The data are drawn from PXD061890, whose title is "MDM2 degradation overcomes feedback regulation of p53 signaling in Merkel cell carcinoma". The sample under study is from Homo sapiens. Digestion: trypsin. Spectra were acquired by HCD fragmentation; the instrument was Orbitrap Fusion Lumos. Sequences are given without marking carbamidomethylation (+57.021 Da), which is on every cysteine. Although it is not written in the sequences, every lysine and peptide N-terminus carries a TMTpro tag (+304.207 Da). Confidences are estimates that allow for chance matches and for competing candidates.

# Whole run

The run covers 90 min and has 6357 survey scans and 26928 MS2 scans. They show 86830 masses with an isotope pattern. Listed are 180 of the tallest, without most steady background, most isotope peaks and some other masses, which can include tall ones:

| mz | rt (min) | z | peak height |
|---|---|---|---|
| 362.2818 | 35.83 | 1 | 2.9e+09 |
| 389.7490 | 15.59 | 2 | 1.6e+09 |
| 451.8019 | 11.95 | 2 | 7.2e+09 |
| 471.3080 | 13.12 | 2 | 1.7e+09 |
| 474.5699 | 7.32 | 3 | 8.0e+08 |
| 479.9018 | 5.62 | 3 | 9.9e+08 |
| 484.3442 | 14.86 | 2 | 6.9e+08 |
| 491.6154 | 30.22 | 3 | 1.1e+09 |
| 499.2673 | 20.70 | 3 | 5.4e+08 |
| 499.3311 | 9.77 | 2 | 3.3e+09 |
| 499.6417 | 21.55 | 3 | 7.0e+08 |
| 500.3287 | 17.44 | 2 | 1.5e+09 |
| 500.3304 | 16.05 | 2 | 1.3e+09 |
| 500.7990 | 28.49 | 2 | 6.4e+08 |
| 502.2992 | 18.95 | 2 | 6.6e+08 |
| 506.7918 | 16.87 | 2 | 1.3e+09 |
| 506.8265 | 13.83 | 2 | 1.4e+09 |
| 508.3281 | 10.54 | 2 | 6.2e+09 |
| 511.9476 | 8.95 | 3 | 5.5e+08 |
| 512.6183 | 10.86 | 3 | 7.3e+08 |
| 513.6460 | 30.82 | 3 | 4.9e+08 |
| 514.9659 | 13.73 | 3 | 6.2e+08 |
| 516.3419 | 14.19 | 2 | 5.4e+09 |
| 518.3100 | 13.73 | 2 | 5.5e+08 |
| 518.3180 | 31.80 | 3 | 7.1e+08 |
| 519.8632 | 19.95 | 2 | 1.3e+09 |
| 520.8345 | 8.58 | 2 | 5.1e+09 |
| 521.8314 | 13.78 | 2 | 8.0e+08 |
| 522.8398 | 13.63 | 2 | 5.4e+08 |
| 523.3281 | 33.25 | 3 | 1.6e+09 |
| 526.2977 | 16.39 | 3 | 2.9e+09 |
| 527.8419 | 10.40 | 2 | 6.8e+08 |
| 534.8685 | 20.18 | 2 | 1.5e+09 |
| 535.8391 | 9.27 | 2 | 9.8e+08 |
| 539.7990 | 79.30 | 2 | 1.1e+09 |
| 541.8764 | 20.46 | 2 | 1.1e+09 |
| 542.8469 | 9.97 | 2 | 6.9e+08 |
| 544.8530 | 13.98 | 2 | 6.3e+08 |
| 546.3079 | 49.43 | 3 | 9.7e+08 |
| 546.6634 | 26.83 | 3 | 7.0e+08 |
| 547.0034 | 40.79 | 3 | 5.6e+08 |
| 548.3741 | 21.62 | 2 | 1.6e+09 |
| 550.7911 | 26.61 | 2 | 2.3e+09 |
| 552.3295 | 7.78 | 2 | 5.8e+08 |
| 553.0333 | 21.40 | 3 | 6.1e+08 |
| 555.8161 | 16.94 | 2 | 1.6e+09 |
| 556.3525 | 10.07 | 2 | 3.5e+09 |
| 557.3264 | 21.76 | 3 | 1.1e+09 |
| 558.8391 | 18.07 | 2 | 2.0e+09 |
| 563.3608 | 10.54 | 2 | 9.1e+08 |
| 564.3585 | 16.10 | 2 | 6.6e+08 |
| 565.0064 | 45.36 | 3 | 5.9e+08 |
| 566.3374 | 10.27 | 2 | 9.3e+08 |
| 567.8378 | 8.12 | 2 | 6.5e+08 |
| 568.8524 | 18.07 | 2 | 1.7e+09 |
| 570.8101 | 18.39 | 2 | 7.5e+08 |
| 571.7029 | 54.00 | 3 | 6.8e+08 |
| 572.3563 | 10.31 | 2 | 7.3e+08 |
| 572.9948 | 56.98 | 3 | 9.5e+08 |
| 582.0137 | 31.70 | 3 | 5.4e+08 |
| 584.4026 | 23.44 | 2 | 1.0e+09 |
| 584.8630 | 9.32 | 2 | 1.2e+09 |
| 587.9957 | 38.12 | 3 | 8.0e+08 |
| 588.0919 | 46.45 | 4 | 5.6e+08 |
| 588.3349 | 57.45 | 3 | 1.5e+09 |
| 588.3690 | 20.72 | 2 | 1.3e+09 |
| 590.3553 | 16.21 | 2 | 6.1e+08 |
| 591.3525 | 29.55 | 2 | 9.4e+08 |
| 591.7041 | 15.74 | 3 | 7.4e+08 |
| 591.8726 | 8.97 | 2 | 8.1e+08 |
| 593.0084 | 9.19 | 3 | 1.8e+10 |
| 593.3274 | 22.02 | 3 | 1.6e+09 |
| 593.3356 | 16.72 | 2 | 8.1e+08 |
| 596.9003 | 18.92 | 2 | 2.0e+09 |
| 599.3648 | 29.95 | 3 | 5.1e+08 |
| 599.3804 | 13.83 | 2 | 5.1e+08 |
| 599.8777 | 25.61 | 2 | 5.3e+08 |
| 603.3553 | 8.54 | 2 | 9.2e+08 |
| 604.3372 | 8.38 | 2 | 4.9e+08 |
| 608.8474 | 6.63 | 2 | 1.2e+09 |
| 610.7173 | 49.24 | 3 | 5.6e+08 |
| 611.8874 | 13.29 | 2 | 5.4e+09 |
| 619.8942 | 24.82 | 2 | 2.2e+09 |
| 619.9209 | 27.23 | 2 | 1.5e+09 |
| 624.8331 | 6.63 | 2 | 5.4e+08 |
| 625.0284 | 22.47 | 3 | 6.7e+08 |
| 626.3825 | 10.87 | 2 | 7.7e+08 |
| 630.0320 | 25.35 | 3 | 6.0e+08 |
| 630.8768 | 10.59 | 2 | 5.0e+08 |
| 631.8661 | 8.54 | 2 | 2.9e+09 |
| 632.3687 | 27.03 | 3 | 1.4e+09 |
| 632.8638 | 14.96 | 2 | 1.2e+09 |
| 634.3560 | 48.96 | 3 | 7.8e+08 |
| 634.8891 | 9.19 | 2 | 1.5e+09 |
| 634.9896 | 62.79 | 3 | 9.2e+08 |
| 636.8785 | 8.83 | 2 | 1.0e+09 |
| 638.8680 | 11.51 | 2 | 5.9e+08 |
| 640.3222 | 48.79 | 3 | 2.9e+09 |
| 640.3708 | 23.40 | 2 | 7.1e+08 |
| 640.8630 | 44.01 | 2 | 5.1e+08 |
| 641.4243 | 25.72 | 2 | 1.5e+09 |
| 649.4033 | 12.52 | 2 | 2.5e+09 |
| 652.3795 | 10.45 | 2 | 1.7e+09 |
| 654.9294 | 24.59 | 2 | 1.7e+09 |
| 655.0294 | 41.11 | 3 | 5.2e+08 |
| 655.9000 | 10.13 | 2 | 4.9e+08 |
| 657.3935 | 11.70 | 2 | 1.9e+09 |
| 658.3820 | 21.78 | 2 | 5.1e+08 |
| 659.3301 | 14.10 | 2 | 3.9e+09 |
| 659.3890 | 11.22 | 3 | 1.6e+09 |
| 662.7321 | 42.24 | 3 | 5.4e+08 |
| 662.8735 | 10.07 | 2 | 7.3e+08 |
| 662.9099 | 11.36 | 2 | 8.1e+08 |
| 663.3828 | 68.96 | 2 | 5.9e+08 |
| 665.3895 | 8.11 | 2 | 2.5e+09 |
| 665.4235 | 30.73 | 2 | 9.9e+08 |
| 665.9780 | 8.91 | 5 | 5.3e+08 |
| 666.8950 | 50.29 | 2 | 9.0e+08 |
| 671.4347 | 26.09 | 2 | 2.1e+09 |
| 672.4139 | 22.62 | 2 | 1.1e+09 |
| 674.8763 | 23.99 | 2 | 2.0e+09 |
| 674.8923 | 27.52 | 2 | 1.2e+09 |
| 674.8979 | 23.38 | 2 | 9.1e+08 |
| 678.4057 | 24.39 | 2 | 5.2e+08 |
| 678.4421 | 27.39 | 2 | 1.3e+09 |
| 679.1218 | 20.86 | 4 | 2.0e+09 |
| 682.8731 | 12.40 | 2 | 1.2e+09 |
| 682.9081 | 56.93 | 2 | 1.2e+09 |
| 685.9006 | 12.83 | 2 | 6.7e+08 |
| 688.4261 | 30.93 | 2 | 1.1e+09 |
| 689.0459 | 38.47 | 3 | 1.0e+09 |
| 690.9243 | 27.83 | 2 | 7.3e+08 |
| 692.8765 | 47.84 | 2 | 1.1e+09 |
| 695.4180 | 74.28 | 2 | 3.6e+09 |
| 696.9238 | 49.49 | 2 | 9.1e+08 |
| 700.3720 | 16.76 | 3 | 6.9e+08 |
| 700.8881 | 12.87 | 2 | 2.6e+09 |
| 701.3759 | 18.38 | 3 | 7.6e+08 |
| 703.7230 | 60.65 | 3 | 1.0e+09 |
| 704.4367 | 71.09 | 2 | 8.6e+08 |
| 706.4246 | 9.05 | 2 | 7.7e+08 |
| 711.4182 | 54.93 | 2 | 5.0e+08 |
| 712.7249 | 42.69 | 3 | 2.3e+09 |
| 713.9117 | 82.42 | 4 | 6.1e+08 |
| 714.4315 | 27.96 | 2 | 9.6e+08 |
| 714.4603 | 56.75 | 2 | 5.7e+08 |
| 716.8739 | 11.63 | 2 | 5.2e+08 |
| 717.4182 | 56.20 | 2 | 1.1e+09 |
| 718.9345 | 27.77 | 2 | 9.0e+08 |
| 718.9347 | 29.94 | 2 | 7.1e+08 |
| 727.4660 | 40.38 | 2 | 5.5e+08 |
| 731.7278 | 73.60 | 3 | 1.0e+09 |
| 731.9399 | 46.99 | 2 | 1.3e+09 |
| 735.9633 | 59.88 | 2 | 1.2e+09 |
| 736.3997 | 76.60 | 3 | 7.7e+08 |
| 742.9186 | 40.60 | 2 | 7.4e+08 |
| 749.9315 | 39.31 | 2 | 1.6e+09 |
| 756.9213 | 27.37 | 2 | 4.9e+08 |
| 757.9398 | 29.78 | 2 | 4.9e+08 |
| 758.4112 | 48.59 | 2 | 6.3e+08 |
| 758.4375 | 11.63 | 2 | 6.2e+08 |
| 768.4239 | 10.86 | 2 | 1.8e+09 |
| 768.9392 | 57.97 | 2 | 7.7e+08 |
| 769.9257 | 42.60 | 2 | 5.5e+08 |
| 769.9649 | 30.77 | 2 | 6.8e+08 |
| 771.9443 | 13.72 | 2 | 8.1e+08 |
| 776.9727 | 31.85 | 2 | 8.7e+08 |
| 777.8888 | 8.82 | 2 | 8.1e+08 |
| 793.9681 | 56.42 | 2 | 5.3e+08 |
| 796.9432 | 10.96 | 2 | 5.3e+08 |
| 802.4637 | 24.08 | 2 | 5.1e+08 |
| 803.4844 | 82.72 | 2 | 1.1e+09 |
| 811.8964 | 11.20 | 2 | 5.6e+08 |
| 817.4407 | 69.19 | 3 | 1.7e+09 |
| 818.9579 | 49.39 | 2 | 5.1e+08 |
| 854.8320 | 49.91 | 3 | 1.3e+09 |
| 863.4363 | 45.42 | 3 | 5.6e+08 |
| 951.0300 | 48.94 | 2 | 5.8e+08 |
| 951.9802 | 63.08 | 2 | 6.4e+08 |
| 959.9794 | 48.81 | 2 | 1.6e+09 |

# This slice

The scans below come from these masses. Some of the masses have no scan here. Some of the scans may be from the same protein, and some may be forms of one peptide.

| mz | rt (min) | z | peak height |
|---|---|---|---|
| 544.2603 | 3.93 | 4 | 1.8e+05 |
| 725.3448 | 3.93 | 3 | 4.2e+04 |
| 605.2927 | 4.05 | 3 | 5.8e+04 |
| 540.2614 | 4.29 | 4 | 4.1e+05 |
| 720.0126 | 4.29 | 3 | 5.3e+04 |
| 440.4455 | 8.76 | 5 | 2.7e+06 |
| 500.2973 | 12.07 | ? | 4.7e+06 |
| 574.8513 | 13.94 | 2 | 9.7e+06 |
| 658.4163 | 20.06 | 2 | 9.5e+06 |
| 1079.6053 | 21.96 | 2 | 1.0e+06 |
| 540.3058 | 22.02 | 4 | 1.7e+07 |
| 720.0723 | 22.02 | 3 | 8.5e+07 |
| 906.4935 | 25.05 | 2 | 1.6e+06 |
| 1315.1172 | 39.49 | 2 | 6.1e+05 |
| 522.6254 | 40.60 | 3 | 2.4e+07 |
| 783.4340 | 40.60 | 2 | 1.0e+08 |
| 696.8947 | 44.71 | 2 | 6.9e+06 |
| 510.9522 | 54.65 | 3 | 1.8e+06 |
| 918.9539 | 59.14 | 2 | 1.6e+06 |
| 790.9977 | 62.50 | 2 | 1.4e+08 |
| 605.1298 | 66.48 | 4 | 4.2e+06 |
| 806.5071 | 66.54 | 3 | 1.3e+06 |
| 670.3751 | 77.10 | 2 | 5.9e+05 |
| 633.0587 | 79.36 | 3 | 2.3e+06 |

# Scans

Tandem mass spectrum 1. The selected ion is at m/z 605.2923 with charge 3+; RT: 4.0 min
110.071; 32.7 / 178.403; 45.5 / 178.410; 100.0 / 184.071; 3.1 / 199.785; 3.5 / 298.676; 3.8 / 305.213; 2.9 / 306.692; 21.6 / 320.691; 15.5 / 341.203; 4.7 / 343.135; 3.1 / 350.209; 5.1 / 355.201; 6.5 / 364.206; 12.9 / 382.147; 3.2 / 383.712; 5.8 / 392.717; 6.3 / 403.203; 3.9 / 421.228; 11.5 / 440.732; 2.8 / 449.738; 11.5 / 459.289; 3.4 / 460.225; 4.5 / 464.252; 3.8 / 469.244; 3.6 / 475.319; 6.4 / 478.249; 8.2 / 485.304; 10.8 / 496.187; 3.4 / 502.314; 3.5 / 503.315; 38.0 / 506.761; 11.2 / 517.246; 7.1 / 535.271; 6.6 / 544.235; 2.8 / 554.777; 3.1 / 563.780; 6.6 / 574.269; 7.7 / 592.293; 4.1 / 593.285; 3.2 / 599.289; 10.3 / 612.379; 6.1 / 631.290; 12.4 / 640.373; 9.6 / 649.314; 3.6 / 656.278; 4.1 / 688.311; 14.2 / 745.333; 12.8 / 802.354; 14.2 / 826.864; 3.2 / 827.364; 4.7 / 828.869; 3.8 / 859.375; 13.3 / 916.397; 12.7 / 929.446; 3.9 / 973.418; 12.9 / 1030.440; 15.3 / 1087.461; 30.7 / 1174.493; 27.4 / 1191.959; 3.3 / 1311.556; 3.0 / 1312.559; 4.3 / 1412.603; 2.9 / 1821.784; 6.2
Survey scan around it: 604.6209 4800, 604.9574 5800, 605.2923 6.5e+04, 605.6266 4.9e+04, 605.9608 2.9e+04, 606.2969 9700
Marked peaks:
110.071 imm. H
305.213 whole tag
320.691 b3^2
355.201 b4-H2O^2
364.206 b4^2
383.712 b5-H2O^2
392.717 b5^2
403.203 y5
421.228 b6^2
440.732 b7-H2O^2
449.738 b7^2
460.225 y6
469.244 b8-H2O^2
475.319 a2
478.249 b8^2
485.304 b2-H2O
503.315 b2
506.761 b9^2
517.246 y7
535.271 b10^2
544.235 y17^2
554.777 b11-H2O^2
563.780 b11^2
574.269 y8
592.293 b12^2
599.289 prec-H2O^3
612.379 a3
631.290 y9
640.373 b3
649.314 b14^2
656.278 y19^2
688.311 y10
745.333 y11
802.354 y12
859.375 y13
916.397 y14
973.418 y15
1030.440 y16
1087.461 y17
1174.493 y18
1311.556 y19
1312.559 y19 M+1
1412.603 y20
Interpretation: PTHSGGGGGGGGGGGGGGGGR, probability 99%
Protein: Transformer-2 protein homolog alpha (TRA2A, Q13595)

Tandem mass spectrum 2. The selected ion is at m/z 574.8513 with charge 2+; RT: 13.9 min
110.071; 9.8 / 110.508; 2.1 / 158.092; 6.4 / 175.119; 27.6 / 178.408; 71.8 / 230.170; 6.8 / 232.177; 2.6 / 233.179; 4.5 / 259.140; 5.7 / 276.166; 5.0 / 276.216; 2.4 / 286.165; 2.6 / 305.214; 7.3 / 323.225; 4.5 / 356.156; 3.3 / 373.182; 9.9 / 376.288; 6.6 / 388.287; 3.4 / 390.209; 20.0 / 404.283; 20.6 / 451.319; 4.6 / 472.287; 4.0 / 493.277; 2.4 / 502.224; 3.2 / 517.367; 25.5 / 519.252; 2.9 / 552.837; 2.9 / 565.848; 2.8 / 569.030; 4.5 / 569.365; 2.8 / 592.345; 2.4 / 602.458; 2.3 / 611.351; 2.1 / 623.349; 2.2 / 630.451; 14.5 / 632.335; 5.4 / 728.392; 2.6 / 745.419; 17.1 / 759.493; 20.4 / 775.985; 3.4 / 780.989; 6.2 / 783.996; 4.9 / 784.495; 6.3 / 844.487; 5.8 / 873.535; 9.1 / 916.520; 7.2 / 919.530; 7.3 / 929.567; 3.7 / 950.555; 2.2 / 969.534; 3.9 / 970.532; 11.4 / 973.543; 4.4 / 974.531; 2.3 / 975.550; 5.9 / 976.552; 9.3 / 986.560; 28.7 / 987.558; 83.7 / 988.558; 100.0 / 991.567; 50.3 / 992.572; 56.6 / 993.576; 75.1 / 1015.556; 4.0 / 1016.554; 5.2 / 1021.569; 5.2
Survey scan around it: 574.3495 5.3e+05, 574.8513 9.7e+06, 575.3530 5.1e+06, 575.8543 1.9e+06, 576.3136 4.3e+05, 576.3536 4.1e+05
Marked peaks:
158.092 y1-NH3
175.119 y1
259.140 y2-NH3
276.166 y2
305.214 whole tag
373.182 y3-NH3
376.288 a1
390.209 y3
404.283 b1
502.224 y4-NH3
517.367 b2
519.252 y4
565.848 prec-H2O^2
602.458 a3
630.451 b3
632.335 y5
728.392 y6-NH3
745.419 y6
759.493 b4
873.535 b5
Interpretation: VIIENTR, probability 98%
Protein: F-box only protein 11 (FBXO11, Q86XK2)

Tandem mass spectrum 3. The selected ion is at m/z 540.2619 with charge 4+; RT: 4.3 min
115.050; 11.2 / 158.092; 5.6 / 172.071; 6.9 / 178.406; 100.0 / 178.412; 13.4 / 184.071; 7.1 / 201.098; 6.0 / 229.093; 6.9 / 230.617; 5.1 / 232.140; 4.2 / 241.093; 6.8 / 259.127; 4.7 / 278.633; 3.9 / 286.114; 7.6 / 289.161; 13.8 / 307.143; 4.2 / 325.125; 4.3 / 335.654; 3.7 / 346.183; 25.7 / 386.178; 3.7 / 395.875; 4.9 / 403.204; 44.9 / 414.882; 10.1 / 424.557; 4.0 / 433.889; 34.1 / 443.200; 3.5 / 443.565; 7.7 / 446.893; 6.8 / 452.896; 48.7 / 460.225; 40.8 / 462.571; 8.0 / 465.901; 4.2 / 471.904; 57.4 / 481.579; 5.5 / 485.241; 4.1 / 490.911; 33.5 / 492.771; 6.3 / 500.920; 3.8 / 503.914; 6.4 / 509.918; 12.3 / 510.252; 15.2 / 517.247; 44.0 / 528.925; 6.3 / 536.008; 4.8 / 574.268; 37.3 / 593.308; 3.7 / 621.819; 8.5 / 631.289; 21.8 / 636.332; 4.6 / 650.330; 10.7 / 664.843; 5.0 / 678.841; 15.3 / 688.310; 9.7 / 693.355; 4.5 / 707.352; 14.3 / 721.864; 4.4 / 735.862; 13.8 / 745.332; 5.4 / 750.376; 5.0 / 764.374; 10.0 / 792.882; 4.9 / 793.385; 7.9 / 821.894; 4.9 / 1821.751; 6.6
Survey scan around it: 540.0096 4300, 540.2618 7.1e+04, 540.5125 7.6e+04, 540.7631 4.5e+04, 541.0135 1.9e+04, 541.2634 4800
Compared with scan 1, the neutral mass is about 344.16 Da heavier. The peaks in common include that scan's y5, y6, y7, y8, y9, y10 and y11. Shifted by that mass, divided by the ion's charge: that scan's b3^2 to 492.771 (b6^2 here), b6^2 to 593.308 (b9^2 here), b7^2 to 621.819 (b10^2 here), b8^2 to 650.330 (b11^2 here), b9^2 to 678.841 (b12^2 here).
Marked peaks:
115.050 int(GG)
158.092 y1-NH3
172.071 int(GGG)
229.093 int(GGGG)
230.617 y6^2
232.140 y2
259.127 y7^2
289.161 y3
346.183 y4
386.178 y5-NH3
395.875 b9^3
403.204 y5
414.882 b10^3
433.889 b11^3
443.200 y6-NH3
452.896 b12^3
460.225 y6
471.904 b13^3
490.911 b14^3
492.771 b6^2
509.918 b15^3
510.252 b15^3 M+1
517.247 y7
528.925 b16^3
536.008 prec-NH3^4
574.268 y8
593.308 b9^2
621.819 b10^2
631.289 y9
650.330 b11^2
678.841 b12^2
688.310 y10
707.352 b13^2
735.862 b14^2
745.332 y11
764.374 b15^2
792.882 b16^2
793.385 b16^2 M+1
Interpretation: MGRPTHSGGGGGGGGGGGGGGGGR, probability 99%
Protein: Transformer-2 protein homolog alpha (TRA2A, Q13595)

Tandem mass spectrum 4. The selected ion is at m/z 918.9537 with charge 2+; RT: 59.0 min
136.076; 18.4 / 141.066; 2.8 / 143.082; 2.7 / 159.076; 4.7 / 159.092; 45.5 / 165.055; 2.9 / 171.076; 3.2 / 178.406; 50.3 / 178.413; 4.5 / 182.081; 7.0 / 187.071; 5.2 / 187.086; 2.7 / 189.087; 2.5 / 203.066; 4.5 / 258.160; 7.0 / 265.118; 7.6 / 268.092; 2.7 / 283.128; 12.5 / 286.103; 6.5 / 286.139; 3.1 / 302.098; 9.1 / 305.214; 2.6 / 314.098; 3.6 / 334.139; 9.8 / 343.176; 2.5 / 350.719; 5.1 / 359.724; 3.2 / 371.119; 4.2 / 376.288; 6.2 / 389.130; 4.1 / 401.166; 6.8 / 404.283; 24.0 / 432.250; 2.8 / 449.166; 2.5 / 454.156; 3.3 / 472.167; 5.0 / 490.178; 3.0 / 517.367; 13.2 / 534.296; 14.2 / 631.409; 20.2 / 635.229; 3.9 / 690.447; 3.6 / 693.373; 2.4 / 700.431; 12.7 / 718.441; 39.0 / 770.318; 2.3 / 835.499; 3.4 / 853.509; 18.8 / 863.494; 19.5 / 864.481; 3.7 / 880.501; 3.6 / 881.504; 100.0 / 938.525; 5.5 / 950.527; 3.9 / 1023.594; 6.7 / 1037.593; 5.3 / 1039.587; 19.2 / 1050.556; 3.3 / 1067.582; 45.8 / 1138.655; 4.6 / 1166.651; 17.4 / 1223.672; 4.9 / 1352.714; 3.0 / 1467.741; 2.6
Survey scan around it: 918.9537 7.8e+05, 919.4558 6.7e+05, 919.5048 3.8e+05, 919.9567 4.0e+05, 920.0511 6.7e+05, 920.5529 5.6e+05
Marked peaks:
136.076 imm. Y
159.076 int(GE-CO)
159.092 imm. W
171.076 int(ST-H2O)
182.081 y1
187.071 int(GE)
189.087 int(ST)
203.066 int(DS)
265.118 y2-H2O
283.128 y2
286.139 int(VGE)
302.098 int(GED)
305.214 whole tag
343.176 int(WVG)
376.288 a1
389.130 int(GEDS)
401.166 int(VGED)
404.283 b1
517.367 b2
631.409 b3
690.447 a4
700.431 b4-H2O
718.441 b4
770.318 y7
853.509 a5
863.494 b5-H2O
864.481 b5-NH3
881.504 b5
1039.587 a6
1050.556 b6-NH3
1067.582 b6
1138.655 a7
1166.651 b7
1223.672 b8
1352.714 b9
1467.741 b10
Interpretation: VLNSYWVGEDSTY, probability 99%
Protein: Large ribosomal subunit protein eL15 (RPL15, P61313)

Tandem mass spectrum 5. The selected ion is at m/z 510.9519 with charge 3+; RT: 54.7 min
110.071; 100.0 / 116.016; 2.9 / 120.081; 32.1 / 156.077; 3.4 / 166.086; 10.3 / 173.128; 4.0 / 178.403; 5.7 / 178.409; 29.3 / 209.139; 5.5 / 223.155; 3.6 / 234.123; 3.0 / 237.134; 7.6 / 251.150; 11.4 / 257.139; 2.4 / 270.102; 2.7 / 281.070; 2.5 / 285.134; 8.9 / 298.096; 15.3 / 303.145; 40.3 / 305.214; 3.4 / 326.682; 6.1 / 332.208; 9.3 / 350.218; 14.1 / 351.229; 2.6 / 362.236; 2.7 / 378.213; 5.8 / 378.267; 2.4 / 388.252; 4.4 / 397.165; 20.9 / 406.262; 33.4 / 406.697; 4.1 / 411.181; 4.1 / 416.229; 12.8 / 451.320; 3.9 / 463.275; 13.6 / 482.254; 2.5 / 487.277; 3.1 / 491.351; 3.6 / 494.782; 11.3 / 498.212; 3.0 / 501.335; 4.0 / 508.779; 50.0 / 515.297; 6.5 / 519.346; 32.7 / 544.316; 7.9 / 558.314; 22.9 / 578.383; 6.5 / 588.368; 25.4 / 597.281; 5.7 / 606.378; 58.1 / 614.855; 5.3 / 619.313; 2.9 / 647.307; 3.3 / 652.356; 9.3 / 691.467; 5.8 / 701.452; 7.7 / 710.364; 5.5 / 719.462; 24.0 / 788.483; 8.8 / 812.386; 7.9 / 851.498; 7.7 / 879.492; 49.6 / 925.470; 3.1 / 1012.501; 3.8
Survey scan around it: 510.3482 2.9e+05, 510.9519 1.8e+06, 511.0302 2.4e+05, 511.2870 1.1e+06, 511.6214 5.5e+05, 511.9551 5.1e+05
Marked peaks:
110.071 imm. H
120.081 imm. F
166.086 y1
209.139 int(HV-CO)
223.155 int(IH-CO)
237.134 int(HV)
251.150 int(IH)
270.102 int(CH-CO)
285.134 y2-H2O
298.096 int(CH)
303.145 y2
305.214 whole tag
326.682 y5^2
350.218 int(HVI)
378.267 a1
397.165 int(CHV)
406.262 b1
406.697 y6^2
411.181 int(LCH)
416.229 y3
487.277 int(HVIH)
491.351 a2
498.212 int(SLCH)
501.335 b2-H2O
508.779 b6^2
515.297 y4
519.346 b2
558.314 b7^2
578.383 a3
588.368 b3-H2O
606.378 b3
614.855 b8^2
652.356 y5
691.467 a4
701.452 b4-H2O
719.462 b4
812.386 y6
851.498 a5
879.492 b5
925.470 y7
1012.501 y8
Interpretation: TLSLCHVIHF, probability 99%
Protein: Small ribosomal subunit protein mS29 (DAP3, P51398)

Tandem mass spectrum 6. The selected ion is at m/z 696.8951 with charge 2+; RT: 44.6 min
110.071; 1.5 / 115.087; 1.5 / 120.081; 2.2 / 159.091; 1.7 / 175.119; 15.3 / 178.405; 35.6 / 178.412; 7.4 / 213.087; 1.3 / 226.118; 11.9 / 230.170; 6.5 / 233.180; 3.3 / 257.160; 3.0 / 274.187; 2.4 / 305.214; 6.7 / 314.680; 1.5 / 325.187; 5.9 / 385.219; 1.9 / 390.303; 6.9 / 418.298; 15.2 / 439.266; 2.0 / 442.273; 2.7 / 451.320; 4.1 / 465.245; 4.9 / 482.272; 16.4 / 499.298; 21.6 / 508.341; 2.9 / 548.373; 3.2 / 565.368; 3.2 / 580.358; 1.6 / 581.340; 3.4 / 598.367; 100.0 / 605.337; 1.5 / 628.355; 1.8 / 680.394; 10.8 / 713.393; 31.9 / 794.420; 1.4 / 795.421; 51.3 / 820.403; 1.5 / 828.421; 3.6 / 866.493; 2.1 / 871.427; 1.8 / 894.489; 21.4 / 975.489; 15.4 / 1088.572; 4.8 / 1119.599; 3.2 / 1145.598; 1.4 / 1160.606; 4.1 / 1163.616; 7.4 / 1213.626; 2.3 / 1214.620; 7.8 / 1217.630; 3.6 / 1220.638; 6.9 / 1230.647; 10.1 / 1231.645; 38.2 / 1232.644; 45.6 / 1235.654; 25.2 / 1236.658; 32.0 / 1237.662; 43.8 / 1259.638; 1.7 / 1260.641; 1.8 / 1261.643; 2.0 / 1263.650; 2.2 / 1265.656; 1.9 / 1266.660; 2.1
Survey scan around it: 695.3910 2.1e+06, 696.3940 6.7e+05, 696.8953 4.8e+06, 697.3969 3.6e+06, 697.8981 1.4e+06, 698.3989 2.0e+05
Marked peaks:
120.081 imm. F
175.119 y1
226.118 int(PQ)
257.160 y2-NH3
274.187 y2
305.214 whole tag
325.187 int(VPQ)
385.219 y3-NH3
390.303 a1
418.298 b1
482.272 y4-NH3
499.298 y4
565.368 b2
581.340 y5-NH3
598.367 y5
680.394 b3
713.393 y6
795.421 b4
828.421 y7
866.493 a5
894.489 b5
975.489 y8
1119.599 b7
Interpretation: LFDDVPQVR, probability 99%
Protein: Dynein axonemal assembly factor 5 (DNAAF5, Q86Y56)

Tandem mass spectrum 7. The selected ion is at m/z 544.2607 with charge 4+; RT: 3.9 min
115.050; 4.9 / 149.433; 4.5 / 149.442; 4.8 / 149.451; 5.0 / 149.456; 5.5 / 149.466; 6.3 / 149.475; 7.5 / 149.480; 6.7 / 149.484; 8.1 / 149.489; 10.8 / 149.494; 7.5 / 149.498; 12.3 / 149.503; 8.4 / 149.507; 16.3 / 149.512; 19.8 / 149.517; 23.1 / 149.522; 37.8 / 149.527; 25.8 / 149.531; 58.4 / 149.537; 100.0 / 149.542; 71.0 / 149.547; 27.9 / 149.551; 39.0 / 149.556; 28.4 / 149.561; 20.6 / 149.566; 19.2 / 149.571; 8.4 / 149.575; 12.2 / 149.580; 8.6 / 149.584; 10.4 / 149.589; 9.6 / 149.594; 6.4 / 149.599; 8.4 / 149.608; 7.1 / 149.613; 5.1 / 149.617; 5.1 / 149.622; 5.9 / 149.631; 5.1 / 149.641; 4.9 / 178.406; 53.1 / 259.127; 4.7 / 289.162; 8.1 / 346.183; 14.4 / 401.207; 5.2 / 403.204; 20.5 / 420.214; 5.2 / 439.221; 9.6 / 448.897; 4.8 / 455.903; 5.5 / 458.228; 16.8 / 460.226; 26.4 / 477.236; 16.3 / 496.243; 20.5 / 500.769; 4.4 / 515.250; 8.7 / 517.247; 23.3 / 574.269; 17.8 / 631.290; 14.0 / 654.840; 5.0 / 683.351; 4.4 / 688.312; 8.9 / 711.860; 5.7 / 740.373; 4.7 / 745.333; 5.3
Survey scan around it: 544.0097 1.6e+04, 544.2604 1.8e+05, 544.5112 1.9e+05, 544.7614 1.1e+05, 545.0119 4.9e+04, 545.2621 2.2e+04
Compared with scan 3, the neutral mass is about 16.00 Da heavier. Recurring here: scan 3's y5, y6, y7, y7^2, y8, y9, y10 and y11. Moved by the same mass, divided by the ion's charge: that scan's b6^2 to 500.769, b9^3 to 401.207, b10^3 to 420.214, b11^3 to 439.221, b12^3 to 458.228.
Marked peaks:
259.127 y7^2
289.162 y3
346.183 y4
401.207 b9^3
403.204 y5
420.214 b10^3
439.221 b11^3
458.228 b12^3
460.226 y6
477.236 b13^3
496.243 b14^3
500.769 b6^2
515.250 b15^3
517.247 y7
574.269 y8
631.290 y9
688.312 y10
745.333 y11
Interpretation: M[Oxidation]GRPTHSGGGGGGGGGGGGGGGGR, probability 95%
Protein: Transformer-2 protein homolog alpha (TRA2A, Q13595)

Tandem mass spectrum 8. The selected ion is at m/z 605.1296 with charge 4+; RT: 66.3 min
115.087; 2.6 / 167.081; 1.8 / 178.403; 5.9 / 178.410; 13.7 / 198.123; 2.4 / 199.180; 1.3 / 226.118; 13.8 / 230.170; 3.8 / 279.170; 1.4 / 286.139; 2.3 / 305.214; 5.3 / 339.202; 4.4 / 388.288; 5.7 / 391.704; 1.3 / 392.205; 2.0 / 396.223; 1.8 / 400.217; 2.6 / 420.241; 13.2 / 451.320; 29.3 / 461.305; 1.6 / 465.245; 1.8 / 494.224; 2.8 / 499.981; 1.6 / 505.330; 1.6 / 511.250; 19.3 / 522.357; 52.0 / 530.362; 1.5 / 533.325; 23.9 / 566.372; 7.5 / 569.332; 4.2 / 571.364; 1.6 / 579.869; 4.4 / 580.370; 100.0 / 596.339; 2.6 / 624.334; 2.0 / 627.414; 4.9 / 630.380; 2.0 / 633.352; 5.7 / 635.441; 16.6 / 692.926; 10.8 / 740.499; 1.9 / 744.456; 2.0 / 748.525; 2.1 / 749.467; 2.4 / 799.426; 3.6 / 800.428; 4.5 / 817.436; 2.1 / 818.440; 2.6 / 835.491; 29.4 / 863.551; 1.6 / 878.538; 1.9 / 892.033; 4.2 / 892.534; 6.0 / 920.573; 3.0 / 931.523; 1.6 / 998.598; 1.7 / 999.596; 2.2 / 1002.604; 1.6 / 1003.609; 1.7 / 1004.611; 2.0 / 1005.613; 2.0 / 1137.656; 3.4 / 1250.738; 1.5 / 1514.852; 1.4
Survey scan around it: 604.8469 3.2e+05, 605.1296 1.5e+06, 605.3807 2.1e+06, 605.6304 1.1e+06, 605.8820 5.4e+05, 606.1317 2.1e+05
Marked peaks:
198.123 int(PQ-CO)
226.118 int(PQ)
286.139 int(LGD)
305.214 whole tag
339.202 int(PQL)
396.223 int(PQLG)
420.241 b1
451.320 y1
505.330 a2
511.250 int(PQLGD)
522.357 y2
530.362 int(PK)
533.325 b2
571.364 b5-H2O^2
580.370 b5^2
624.334 int(PQLGDL)
627.414 int(PPK)
630.380 b3
635.441 y3
692.926 b7^2
740.499 int(LPPK)
748.525 y4
749.467 b8^2
835.491 b10^2
863.551 y5
892.033 b11^2
892.534 b11^2 M+1
920.573 y6
Interpretation: DLPPKPQLGDLLAK, probability 99%
Protein: Arf-GAP with SH3 domain, ANK repeat and PH domain-containing protein 1 (ASAP1, Q9ULH1)

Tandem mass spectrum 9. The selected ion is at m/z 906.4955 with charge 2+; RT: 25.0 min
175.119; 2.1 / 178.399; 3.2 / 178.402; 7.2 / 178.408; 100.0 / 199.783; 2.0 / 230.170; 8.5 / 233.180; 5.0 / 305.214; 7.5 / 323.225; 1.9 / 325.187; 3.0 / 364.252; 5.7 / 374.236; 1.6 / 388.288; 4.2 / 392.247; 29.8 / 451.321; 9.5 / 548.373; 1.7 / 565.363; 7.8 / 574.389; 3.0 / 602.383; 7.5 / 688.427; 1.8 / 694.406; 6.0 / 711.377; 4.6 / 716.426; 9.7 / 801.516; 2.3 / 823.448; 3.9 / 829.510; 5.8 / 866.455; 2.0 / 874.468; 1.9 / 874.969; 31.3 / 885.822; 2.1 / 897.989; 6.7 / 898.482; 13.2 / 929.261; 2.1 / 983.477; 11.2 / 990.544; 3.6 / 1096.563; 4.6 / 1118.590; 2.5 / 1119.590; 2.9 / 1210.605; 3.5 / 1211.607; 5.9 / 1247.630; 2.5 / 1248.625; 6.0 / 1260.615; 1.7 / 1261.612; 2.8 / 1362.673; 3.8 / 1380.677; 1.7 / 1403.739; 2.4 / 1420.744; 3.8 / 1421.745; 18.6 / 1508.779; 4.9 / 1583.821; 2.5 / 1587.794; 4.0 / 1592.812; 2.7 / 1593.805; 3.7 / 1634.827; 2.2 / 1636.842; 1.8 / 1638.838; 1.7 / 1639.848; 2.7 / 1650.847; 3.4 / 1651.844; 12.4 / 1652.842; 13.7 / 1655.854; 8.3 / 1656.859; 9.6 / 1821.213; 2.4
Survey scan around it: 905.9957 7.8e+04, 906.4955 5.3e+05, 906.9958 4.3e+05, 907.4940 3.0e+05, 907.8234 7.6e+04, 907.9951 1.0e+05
Marked peaks:
305.214 whole tag
325.187 int(PLN)
364.252 a1
392.247 b1
451.321 y1
565.363 y2
574.389 a3
602.383 b3
688.427 a4
694.406 y3
716.426 b4
801.516 a5
823.448 y4
829.510 b5
897.989 prec-NH3^2
983.477 y5
1096.563 y6
1118.590 b7
1119.590 b7 M+1
1210.605 y7
1247.630 b8
1420.744 y9
Interpretation: SPLNICEENK, probability 99%
Protein: Krev interaction trapped protein 1 (KRIT1, O00522)

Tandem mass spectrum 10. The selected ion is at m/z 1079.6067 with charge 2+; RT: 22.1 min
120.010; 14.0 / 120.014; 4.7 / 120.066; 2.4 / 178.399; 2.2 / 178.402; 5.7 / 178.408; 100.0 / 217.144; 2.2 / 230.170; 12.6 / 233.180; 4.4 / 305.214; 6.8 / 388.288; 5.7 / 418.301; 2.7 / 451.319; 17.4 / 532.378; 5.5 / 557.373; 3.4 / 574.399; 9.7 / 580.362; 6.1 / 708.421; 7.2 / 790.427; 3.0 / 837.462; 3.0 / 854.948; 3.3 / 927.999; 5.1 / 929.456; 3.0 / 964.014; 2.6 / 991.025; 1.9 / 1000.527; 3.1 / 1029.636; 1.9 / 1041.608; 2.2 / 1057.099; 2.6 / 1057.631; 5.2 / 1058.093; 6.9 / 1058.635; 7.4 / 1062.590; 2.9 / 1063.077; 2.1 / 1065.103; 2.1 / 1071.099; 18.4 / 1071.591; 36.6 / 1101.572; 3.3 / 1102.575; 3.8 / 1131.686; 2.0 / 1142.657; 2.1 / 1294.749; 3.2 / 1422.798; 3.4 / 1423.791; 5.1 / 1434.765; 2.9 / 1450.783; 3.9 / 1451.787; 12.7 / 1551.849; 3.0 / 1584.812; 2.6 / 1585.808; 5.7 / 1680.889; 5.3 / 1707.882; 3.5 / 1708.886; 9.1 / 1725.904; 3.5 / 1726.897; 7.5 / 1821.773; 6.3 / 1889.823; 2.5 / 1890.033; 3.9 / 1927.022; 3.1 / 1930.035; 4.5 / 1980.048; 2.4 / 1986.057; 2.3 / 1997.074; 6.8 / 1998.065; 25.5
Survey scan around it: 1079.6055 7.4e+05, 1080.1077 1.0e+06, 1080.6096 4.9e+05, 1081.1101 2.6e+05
Marked peaks:
305.214 whole tag
418.301 b1
451.319 y1
557.373 b2-NH3
574.399 b2
580.362 y2
708.421 y3
837.462 y4
1000.527 y5
1029.636 a7
1057.631 b7
1071.099 prec-NH3^2
1071.591 prec-NH3^2 M+1
1101.572 y6
1102.575 y6 M+1
1422.798 a10
1423.791 a10 M+1
1450.783 b10
1584.812 y11
1707.882 b12
Interpretation: LRPGSIETYEQEK, probability 99%
Protein: Dual specificity protein phosphatase 23 (DUSP23, Q9BVJ7)

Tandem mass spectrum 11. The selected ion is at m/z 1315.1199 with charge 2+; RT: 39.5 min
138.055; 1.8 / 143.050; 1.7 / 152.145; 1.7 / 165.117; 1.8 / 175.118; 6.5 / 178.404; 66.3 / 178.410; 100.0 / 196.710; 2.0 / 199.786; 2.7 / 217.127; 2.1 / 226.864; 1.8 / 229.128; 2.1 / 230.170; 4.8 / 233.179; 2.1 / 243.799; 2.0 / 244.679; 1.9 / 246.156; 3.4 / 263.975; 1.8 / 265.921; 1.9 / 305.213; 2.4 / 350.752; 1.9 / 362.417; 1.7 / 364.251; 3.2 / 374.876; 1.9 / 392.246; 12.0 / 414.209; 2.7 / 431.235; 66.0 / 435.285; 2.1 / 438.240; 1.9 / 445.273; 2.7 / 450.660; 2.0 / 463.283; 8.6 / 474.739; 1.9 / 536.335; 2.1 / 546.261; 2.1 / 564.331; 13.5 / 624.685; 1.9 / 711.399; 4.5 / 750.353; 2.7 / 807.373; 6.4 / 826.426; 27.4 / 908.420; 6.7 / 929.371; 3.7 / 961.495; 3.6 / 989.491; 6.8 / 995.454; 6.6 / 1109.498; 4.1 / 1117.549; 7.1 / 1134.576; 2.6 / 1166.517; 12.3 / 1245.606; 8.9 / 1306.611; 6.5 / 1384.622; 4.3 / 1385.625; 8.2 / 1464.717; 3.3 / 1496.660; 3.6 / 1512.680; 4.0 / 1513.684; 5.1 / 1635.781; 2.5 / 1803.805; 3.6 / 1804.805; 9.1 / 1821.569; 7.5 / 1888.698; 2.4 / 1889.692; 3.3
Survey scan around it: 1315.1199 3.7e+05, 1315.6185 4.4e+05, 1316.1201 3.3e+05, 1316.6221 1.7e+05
Marked peaks:
175.118 y1
229.128 y2-NH3
246.156 y2
305.213 whole tag
364.251 a1
392.246 b1
414.209 y4-NH3
431.235 y4
435.285 a2
445.273 b2-H2O
463.283 b2
536.335 a3
546.261 y5
564.331 b3
711.399 b4
750.353 y7
807.373 y8
826.426 b5
908.420 y9
961.495 a6
989.491 b6
995.454 y10
1109.498 y11
1117.549 b7
1166.517 y12
1245.606 b8
1306.611 prec-NH3^2
1384.622 y14
1512.680 y15
1513.684 y15 M+1
1803.805 y17
Interpretation: SATFDYQQAFGNSTGGFDGQAR, probability 99%
Protein: RNA-binding protein 14 (RBM14, Q96PK6)

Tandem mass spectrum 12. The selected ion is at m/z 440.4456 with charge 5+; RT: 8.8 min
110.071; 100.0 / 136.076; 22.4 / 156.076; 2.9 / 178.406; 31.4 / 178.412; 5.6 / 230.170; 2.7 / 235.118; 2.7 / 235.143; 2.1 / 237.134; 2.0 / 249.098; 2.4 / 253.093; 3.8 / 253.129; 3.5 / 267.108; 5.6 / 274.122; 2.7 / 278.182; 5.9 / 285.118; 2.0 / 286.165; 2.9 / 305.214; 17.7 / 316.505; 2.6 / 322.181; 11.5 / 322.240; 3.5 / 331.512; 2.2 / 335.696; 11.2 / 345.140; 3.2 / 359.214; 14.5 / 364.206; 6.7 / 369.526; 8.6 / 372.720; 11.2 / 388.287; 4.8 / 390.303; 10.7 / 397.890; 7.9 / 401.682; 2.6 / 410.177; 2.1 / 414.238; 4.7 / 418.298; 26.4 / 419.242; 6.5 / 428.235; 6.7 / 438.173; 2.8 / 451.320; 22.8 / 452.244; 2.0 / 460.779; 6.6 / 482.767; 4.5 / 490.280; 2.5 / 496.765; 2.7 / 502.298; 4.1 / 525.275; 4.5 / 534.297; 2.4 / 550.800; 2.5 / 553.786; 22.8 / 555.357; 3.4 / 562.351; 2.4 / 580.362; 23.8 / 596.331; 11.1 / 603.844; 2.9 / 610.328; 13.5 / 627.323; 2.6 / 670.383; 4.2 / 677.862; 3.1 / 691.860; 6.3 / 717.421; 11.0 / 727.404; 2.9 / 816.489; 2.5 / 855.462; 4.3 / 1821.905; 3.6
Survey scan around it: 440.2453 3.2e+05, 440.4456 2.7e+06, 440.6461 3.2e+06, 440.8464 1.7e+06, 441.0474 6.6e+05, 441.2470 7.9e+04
Marked peaks:
110.071 imm. H
136.076 imm. Y
237.134 int(VH)
249.098 int(HE-H2O)
253.093 int(HD)
267.108 int(HE)
278.182 b2^2
305.214 whole tag
331.512 b6^3
335.696 b3^2
359.214 y3^2
364.206 b4^2
369.526 b8^3
390.303 a1
418.298 b1
428.235 b5^2
438.173 int(HDGQ)
451.320 y1
490.280 y5^2
496.765 b6^2
525.275 b7^2
553.786 b8^2
555.357 b2
562.351 y2-H2O
580.362 y2
603.844 y8^2
610.328 b9^2
670.383 b3
691.860 b10^2
717.421 y3
727.404 b4
816.489 y4
855.462 b5
Interpretation: IHDGQHGGIYVHEK, probability 99%
Protein: F-box only protein 11 (FBXO11, Q86XK2)

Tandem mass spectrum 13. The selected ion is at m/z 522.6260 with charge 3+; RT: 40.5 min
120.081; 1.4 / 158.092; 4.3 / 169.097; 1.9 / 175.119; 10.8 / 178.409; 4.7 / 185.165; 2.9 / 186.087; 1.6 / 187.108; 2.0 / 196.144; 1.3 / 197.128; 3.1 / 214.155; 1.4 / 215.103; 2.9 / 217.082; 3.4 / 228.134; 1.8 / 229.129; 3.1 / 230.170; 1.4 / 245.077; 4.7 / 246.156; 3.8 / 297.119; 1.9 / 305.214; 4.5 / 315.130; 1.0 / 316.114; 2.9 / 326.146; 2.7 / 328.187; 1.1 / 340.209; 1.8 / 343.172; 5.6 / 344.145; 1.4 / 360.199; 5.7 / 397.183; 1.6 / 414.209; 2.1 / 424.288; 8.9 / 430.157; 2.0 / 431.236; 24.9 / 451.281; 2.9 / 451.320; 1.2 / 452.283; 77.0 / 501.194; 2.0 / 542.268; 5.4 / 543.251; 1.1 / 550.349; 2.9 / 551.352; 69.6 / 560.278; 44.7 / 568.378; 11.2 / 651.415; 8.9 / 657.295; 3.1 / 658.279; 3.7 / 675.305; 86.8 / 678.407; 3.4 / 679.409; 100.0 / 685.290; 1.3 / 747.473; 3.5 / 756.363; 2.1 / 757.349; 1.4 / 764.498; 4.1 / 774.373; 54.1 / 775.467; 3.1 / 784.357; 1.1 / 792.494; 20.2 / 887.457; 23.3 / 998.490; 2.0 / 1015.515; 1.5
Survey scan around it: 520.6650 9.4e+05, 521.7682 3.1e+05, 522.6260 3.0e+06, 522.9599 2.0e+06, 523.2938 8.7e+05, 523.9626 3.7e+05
Marked peaks:
120.081 imm. F
158.092 y1-NH3
175.119 y1
186.087 int(AN)
187.108 int(VD-CO)
215.103 int(VD)
217.082 int(DE-CO)
228.134 int(VQ)
229.129 y2-NH3
245.077 int(DE)
246.156 y2
297.119 int(EAN-H2O)
305.214 whole tag
315.130 int(EAN)
316.114 int(DEA)
328.187 int(IVD)
343.172 y3-NH3
344.145 int(VDE)
360.199 y3
414.209 y4-NH3
424.288 a1
430.157 int(DEAN)
431.236 y4
452.283 b1
542.268 y5-H2O
543.251 y5-NH3
551.352 b2
560.278 y5
651.415 a3
657.295 y6-H2O
658.279 y6-NH3
675.305 y6
679.409 b3
756.363 y7-H2O
757.349 y7-NH3
764.498 a4
774.373 y7
775.467 b4-NH3
792.494 b4
887.457 y8
998.490 y9-NH3
1015.515 y9
Interpretation: FVQIVDEANAR, probability 99%
Protein: Dual specificity protein phosphatase 23 (DUSP23, Q9BVJ7)

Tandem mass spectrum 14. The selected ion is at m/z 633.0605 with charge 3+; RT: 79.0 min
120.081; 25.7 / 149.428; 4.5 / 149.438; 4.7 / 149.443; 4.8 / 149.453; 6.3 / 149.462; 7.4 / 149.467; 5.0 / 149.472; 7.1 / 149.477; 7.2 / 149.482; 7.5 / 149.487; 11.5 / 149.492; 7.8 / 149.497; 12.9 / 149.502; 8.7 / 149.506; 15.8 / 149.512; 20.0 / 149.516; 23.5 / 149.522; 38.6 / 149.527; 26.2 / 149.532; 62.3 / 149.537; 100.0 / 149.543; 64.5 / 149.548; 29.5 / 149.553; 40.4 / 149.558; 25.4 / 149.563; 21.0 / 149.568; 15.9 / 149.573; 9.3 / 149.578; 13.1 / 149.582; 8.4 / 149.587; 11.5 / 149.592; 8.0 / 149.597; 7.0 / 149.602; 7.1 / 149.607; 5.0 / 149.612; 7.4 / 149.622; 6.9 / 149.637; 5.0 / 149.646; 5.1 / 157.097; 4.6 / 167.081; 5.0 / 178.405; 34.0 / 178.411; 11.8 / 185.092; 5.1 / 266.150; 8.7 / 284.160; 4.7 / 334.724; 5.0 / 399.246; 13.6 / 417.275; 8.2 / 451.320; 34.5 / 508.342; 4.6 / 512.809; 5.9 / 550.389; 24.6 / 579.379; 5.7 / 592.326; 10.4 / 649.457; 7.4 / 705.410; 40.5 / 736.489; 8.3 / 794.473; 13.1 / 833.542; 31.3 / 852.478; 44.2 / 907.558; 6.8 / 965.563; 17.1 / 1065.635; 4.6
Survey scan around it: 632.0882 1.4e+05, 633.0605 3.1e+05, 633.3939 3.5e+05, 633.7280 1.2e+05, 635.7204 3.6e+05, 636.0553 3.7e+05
Marked peaks:
120.081 imm. F
266.150 int(VPS-H2O)
284.160 int(VPS)
417.275 y5^2
451.320 y1
550.389 y2
592.326 b3
649.457 y3
705.410 b4
736.489 y4
833.542 y5
852.478 b5
965.563 b6
Interpretation: EASLFIVPSVVK, probability 99%
Protein: Krev interaction trapped protein 1 (KRIT1, O00522)

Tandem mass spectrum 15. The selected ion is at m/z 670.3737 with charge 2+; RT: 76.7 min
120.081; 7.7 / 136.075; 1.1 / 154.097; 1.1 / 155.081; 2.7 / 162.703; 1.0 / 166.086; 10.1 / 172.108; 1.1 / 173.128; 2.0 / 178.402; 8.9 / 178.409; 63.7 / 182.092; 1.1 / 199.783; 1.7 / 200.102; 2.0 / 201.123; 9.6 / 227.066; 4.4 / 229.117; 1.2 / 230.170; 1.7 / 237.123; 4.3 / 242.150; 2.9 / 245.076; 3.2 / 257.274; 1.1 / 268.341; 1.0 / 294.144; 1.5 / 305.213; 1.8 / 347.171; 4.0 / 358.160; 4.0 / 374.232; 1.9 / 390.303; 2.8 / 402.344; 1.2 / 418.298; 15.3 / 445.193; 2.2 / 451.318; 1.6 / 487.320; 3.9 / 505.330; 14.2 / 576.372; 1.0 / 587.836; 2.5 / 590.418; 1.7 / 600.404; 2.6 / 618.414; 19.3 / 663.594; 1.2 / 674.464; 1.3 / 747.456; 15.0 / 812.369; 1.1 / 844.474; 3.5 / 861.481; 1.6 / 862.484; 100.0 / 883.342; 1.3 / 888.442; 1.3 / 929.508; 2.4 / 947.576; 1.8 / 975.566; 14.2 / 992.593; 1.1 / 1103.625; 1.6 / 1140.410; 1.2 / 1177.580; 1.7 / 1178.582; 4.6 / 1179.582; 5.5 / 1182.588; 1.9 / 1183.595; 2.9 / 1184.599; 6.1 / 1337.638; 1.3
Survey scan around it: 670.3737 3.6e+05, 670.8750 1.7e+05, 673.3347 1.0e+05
Marked peaks:
120.081 imm. F
166.086 y1
172.108 int(QA-CO)
173.128 int(SL-CO)
200.102 int(QA)
201.123 int(SL)
227.066 int(ED-H2O)
229.117 int(DI)
237.123 y2
242.150 int(IQ)
245.076 int(ED)
305.213 whole tag
347.171 y3-H2O
358.160 int(LED)
390.303 a1
418.298 b1
445.193 int(SLED)
487.320 b2-H2O
505.330 b2
590.418 a3
600.404 b3-H2O
618.414 b3
747.456 b4
844.474 b5-H2O
862.484 b5
947.576 a6
975.566 b6
1103.625 b7
Interpretation: ISLEDIQAF, probability 99%
Protein: DnaJ homolog subfamily C member 9 (DNAJC9, Q8WXX5)

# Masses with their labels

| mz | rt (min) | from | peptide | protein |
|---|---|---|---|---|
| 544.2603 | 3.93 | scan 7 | M[Oxidation]GRPTHSGGGGGGGGGGGGGGGGR | TRA2A |
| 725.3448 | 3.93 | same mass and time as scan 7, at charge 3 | M[Oxidation]GRPTHSGGGGGGGGGGGGGGGGR | TRA2A |
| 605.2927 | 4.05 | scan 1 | PTHSGGGGGGGGGGGGGGGGR | TRA2A |
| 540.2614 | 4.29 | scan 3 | MGRPTHSGGGGGGGGGGGGGGGGR | TRA2A |
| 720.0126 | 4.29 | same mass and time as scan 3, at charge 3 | MGRPTHSGGGGGGGGGGGGGGGGR | TRA2A |
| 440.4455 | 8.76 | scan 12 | IHDGQHGGIYVHEK | FBXO11 |
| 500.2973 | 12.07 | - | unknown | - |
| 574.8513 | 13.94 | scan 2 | VIIENTR | FBXO11 |
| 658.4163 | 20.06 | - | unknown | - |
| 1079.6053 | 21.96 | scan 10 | LRPGSIETYEQEK | DUSP23 |
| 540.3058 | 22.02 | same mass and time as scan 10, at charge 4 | LRPGSIETYEQEK | DUSP23 |
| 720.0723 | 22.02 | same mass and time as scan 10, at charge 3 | LRPGSIETYEQEK | DUSP23 |
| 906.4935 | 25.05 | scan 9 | SPLNICEENK | KRIT1 |
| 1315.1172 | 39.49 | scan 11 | SATFDYQQAFGNSTGGFDGQAR | RBM14 |
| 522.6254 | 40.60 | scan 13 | FVQIVDEANAR | DUSP23 |
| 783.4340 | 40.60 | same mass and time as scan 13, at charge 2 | FVQIVDEANAR | DUSP23 |
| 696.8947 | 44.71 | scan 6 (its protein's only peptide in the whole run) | LFDDVPQVR | DNAAF5 (rests on one peptide) |
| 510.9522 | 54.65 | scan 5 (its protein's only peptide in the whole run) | TLSLCHVIHF | DAP3 (rests on one peptide) |
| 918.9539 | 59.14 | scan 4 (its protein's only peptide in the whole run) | VLNSYWVGEDSTY | RPL15 (rests on one peptide) |
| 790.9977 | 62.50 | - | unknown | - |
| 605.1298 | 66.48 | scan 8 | DLPPKPQLGDLLAK | ASAP1 |
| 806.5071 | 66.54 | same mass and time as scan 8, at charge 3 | DLPPKPQLGDLLAK | ASAP1 |
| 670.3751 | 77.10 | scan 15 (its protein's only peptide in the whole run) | ISLEDIQAF | DNAJC9 (rests on one peptide) |
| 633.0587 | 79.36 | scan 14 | EASLFIVPSVVK | KRIT1 |

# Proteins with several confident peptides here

- Scans 1, 3 and 7: 2 peptides of Transformer-2 protein homolog alpha (TRA2A, Q13595). These scans cover residues 209-232 of its 282 residues.
- Scans 2 and 12: 2 peptides of F-box only protein 11 (FBXO11, Q86XK2). These scans cover residues 320-326 and 589-602 of its 927 residues.
- Scans 9 and 14: 2 peptides of Krev interaction trapped protein 1 (KRIT1, O00522). These scans cover residues 107-118 and 391-400 of its 736 residues.
- Scans 10 and 13: 2 peptides of Dual specificity protein phosphatase 23 (DUSP23, Q9BVJ7). These scans cover residues 77-87 and 128-140 of its 150 residues.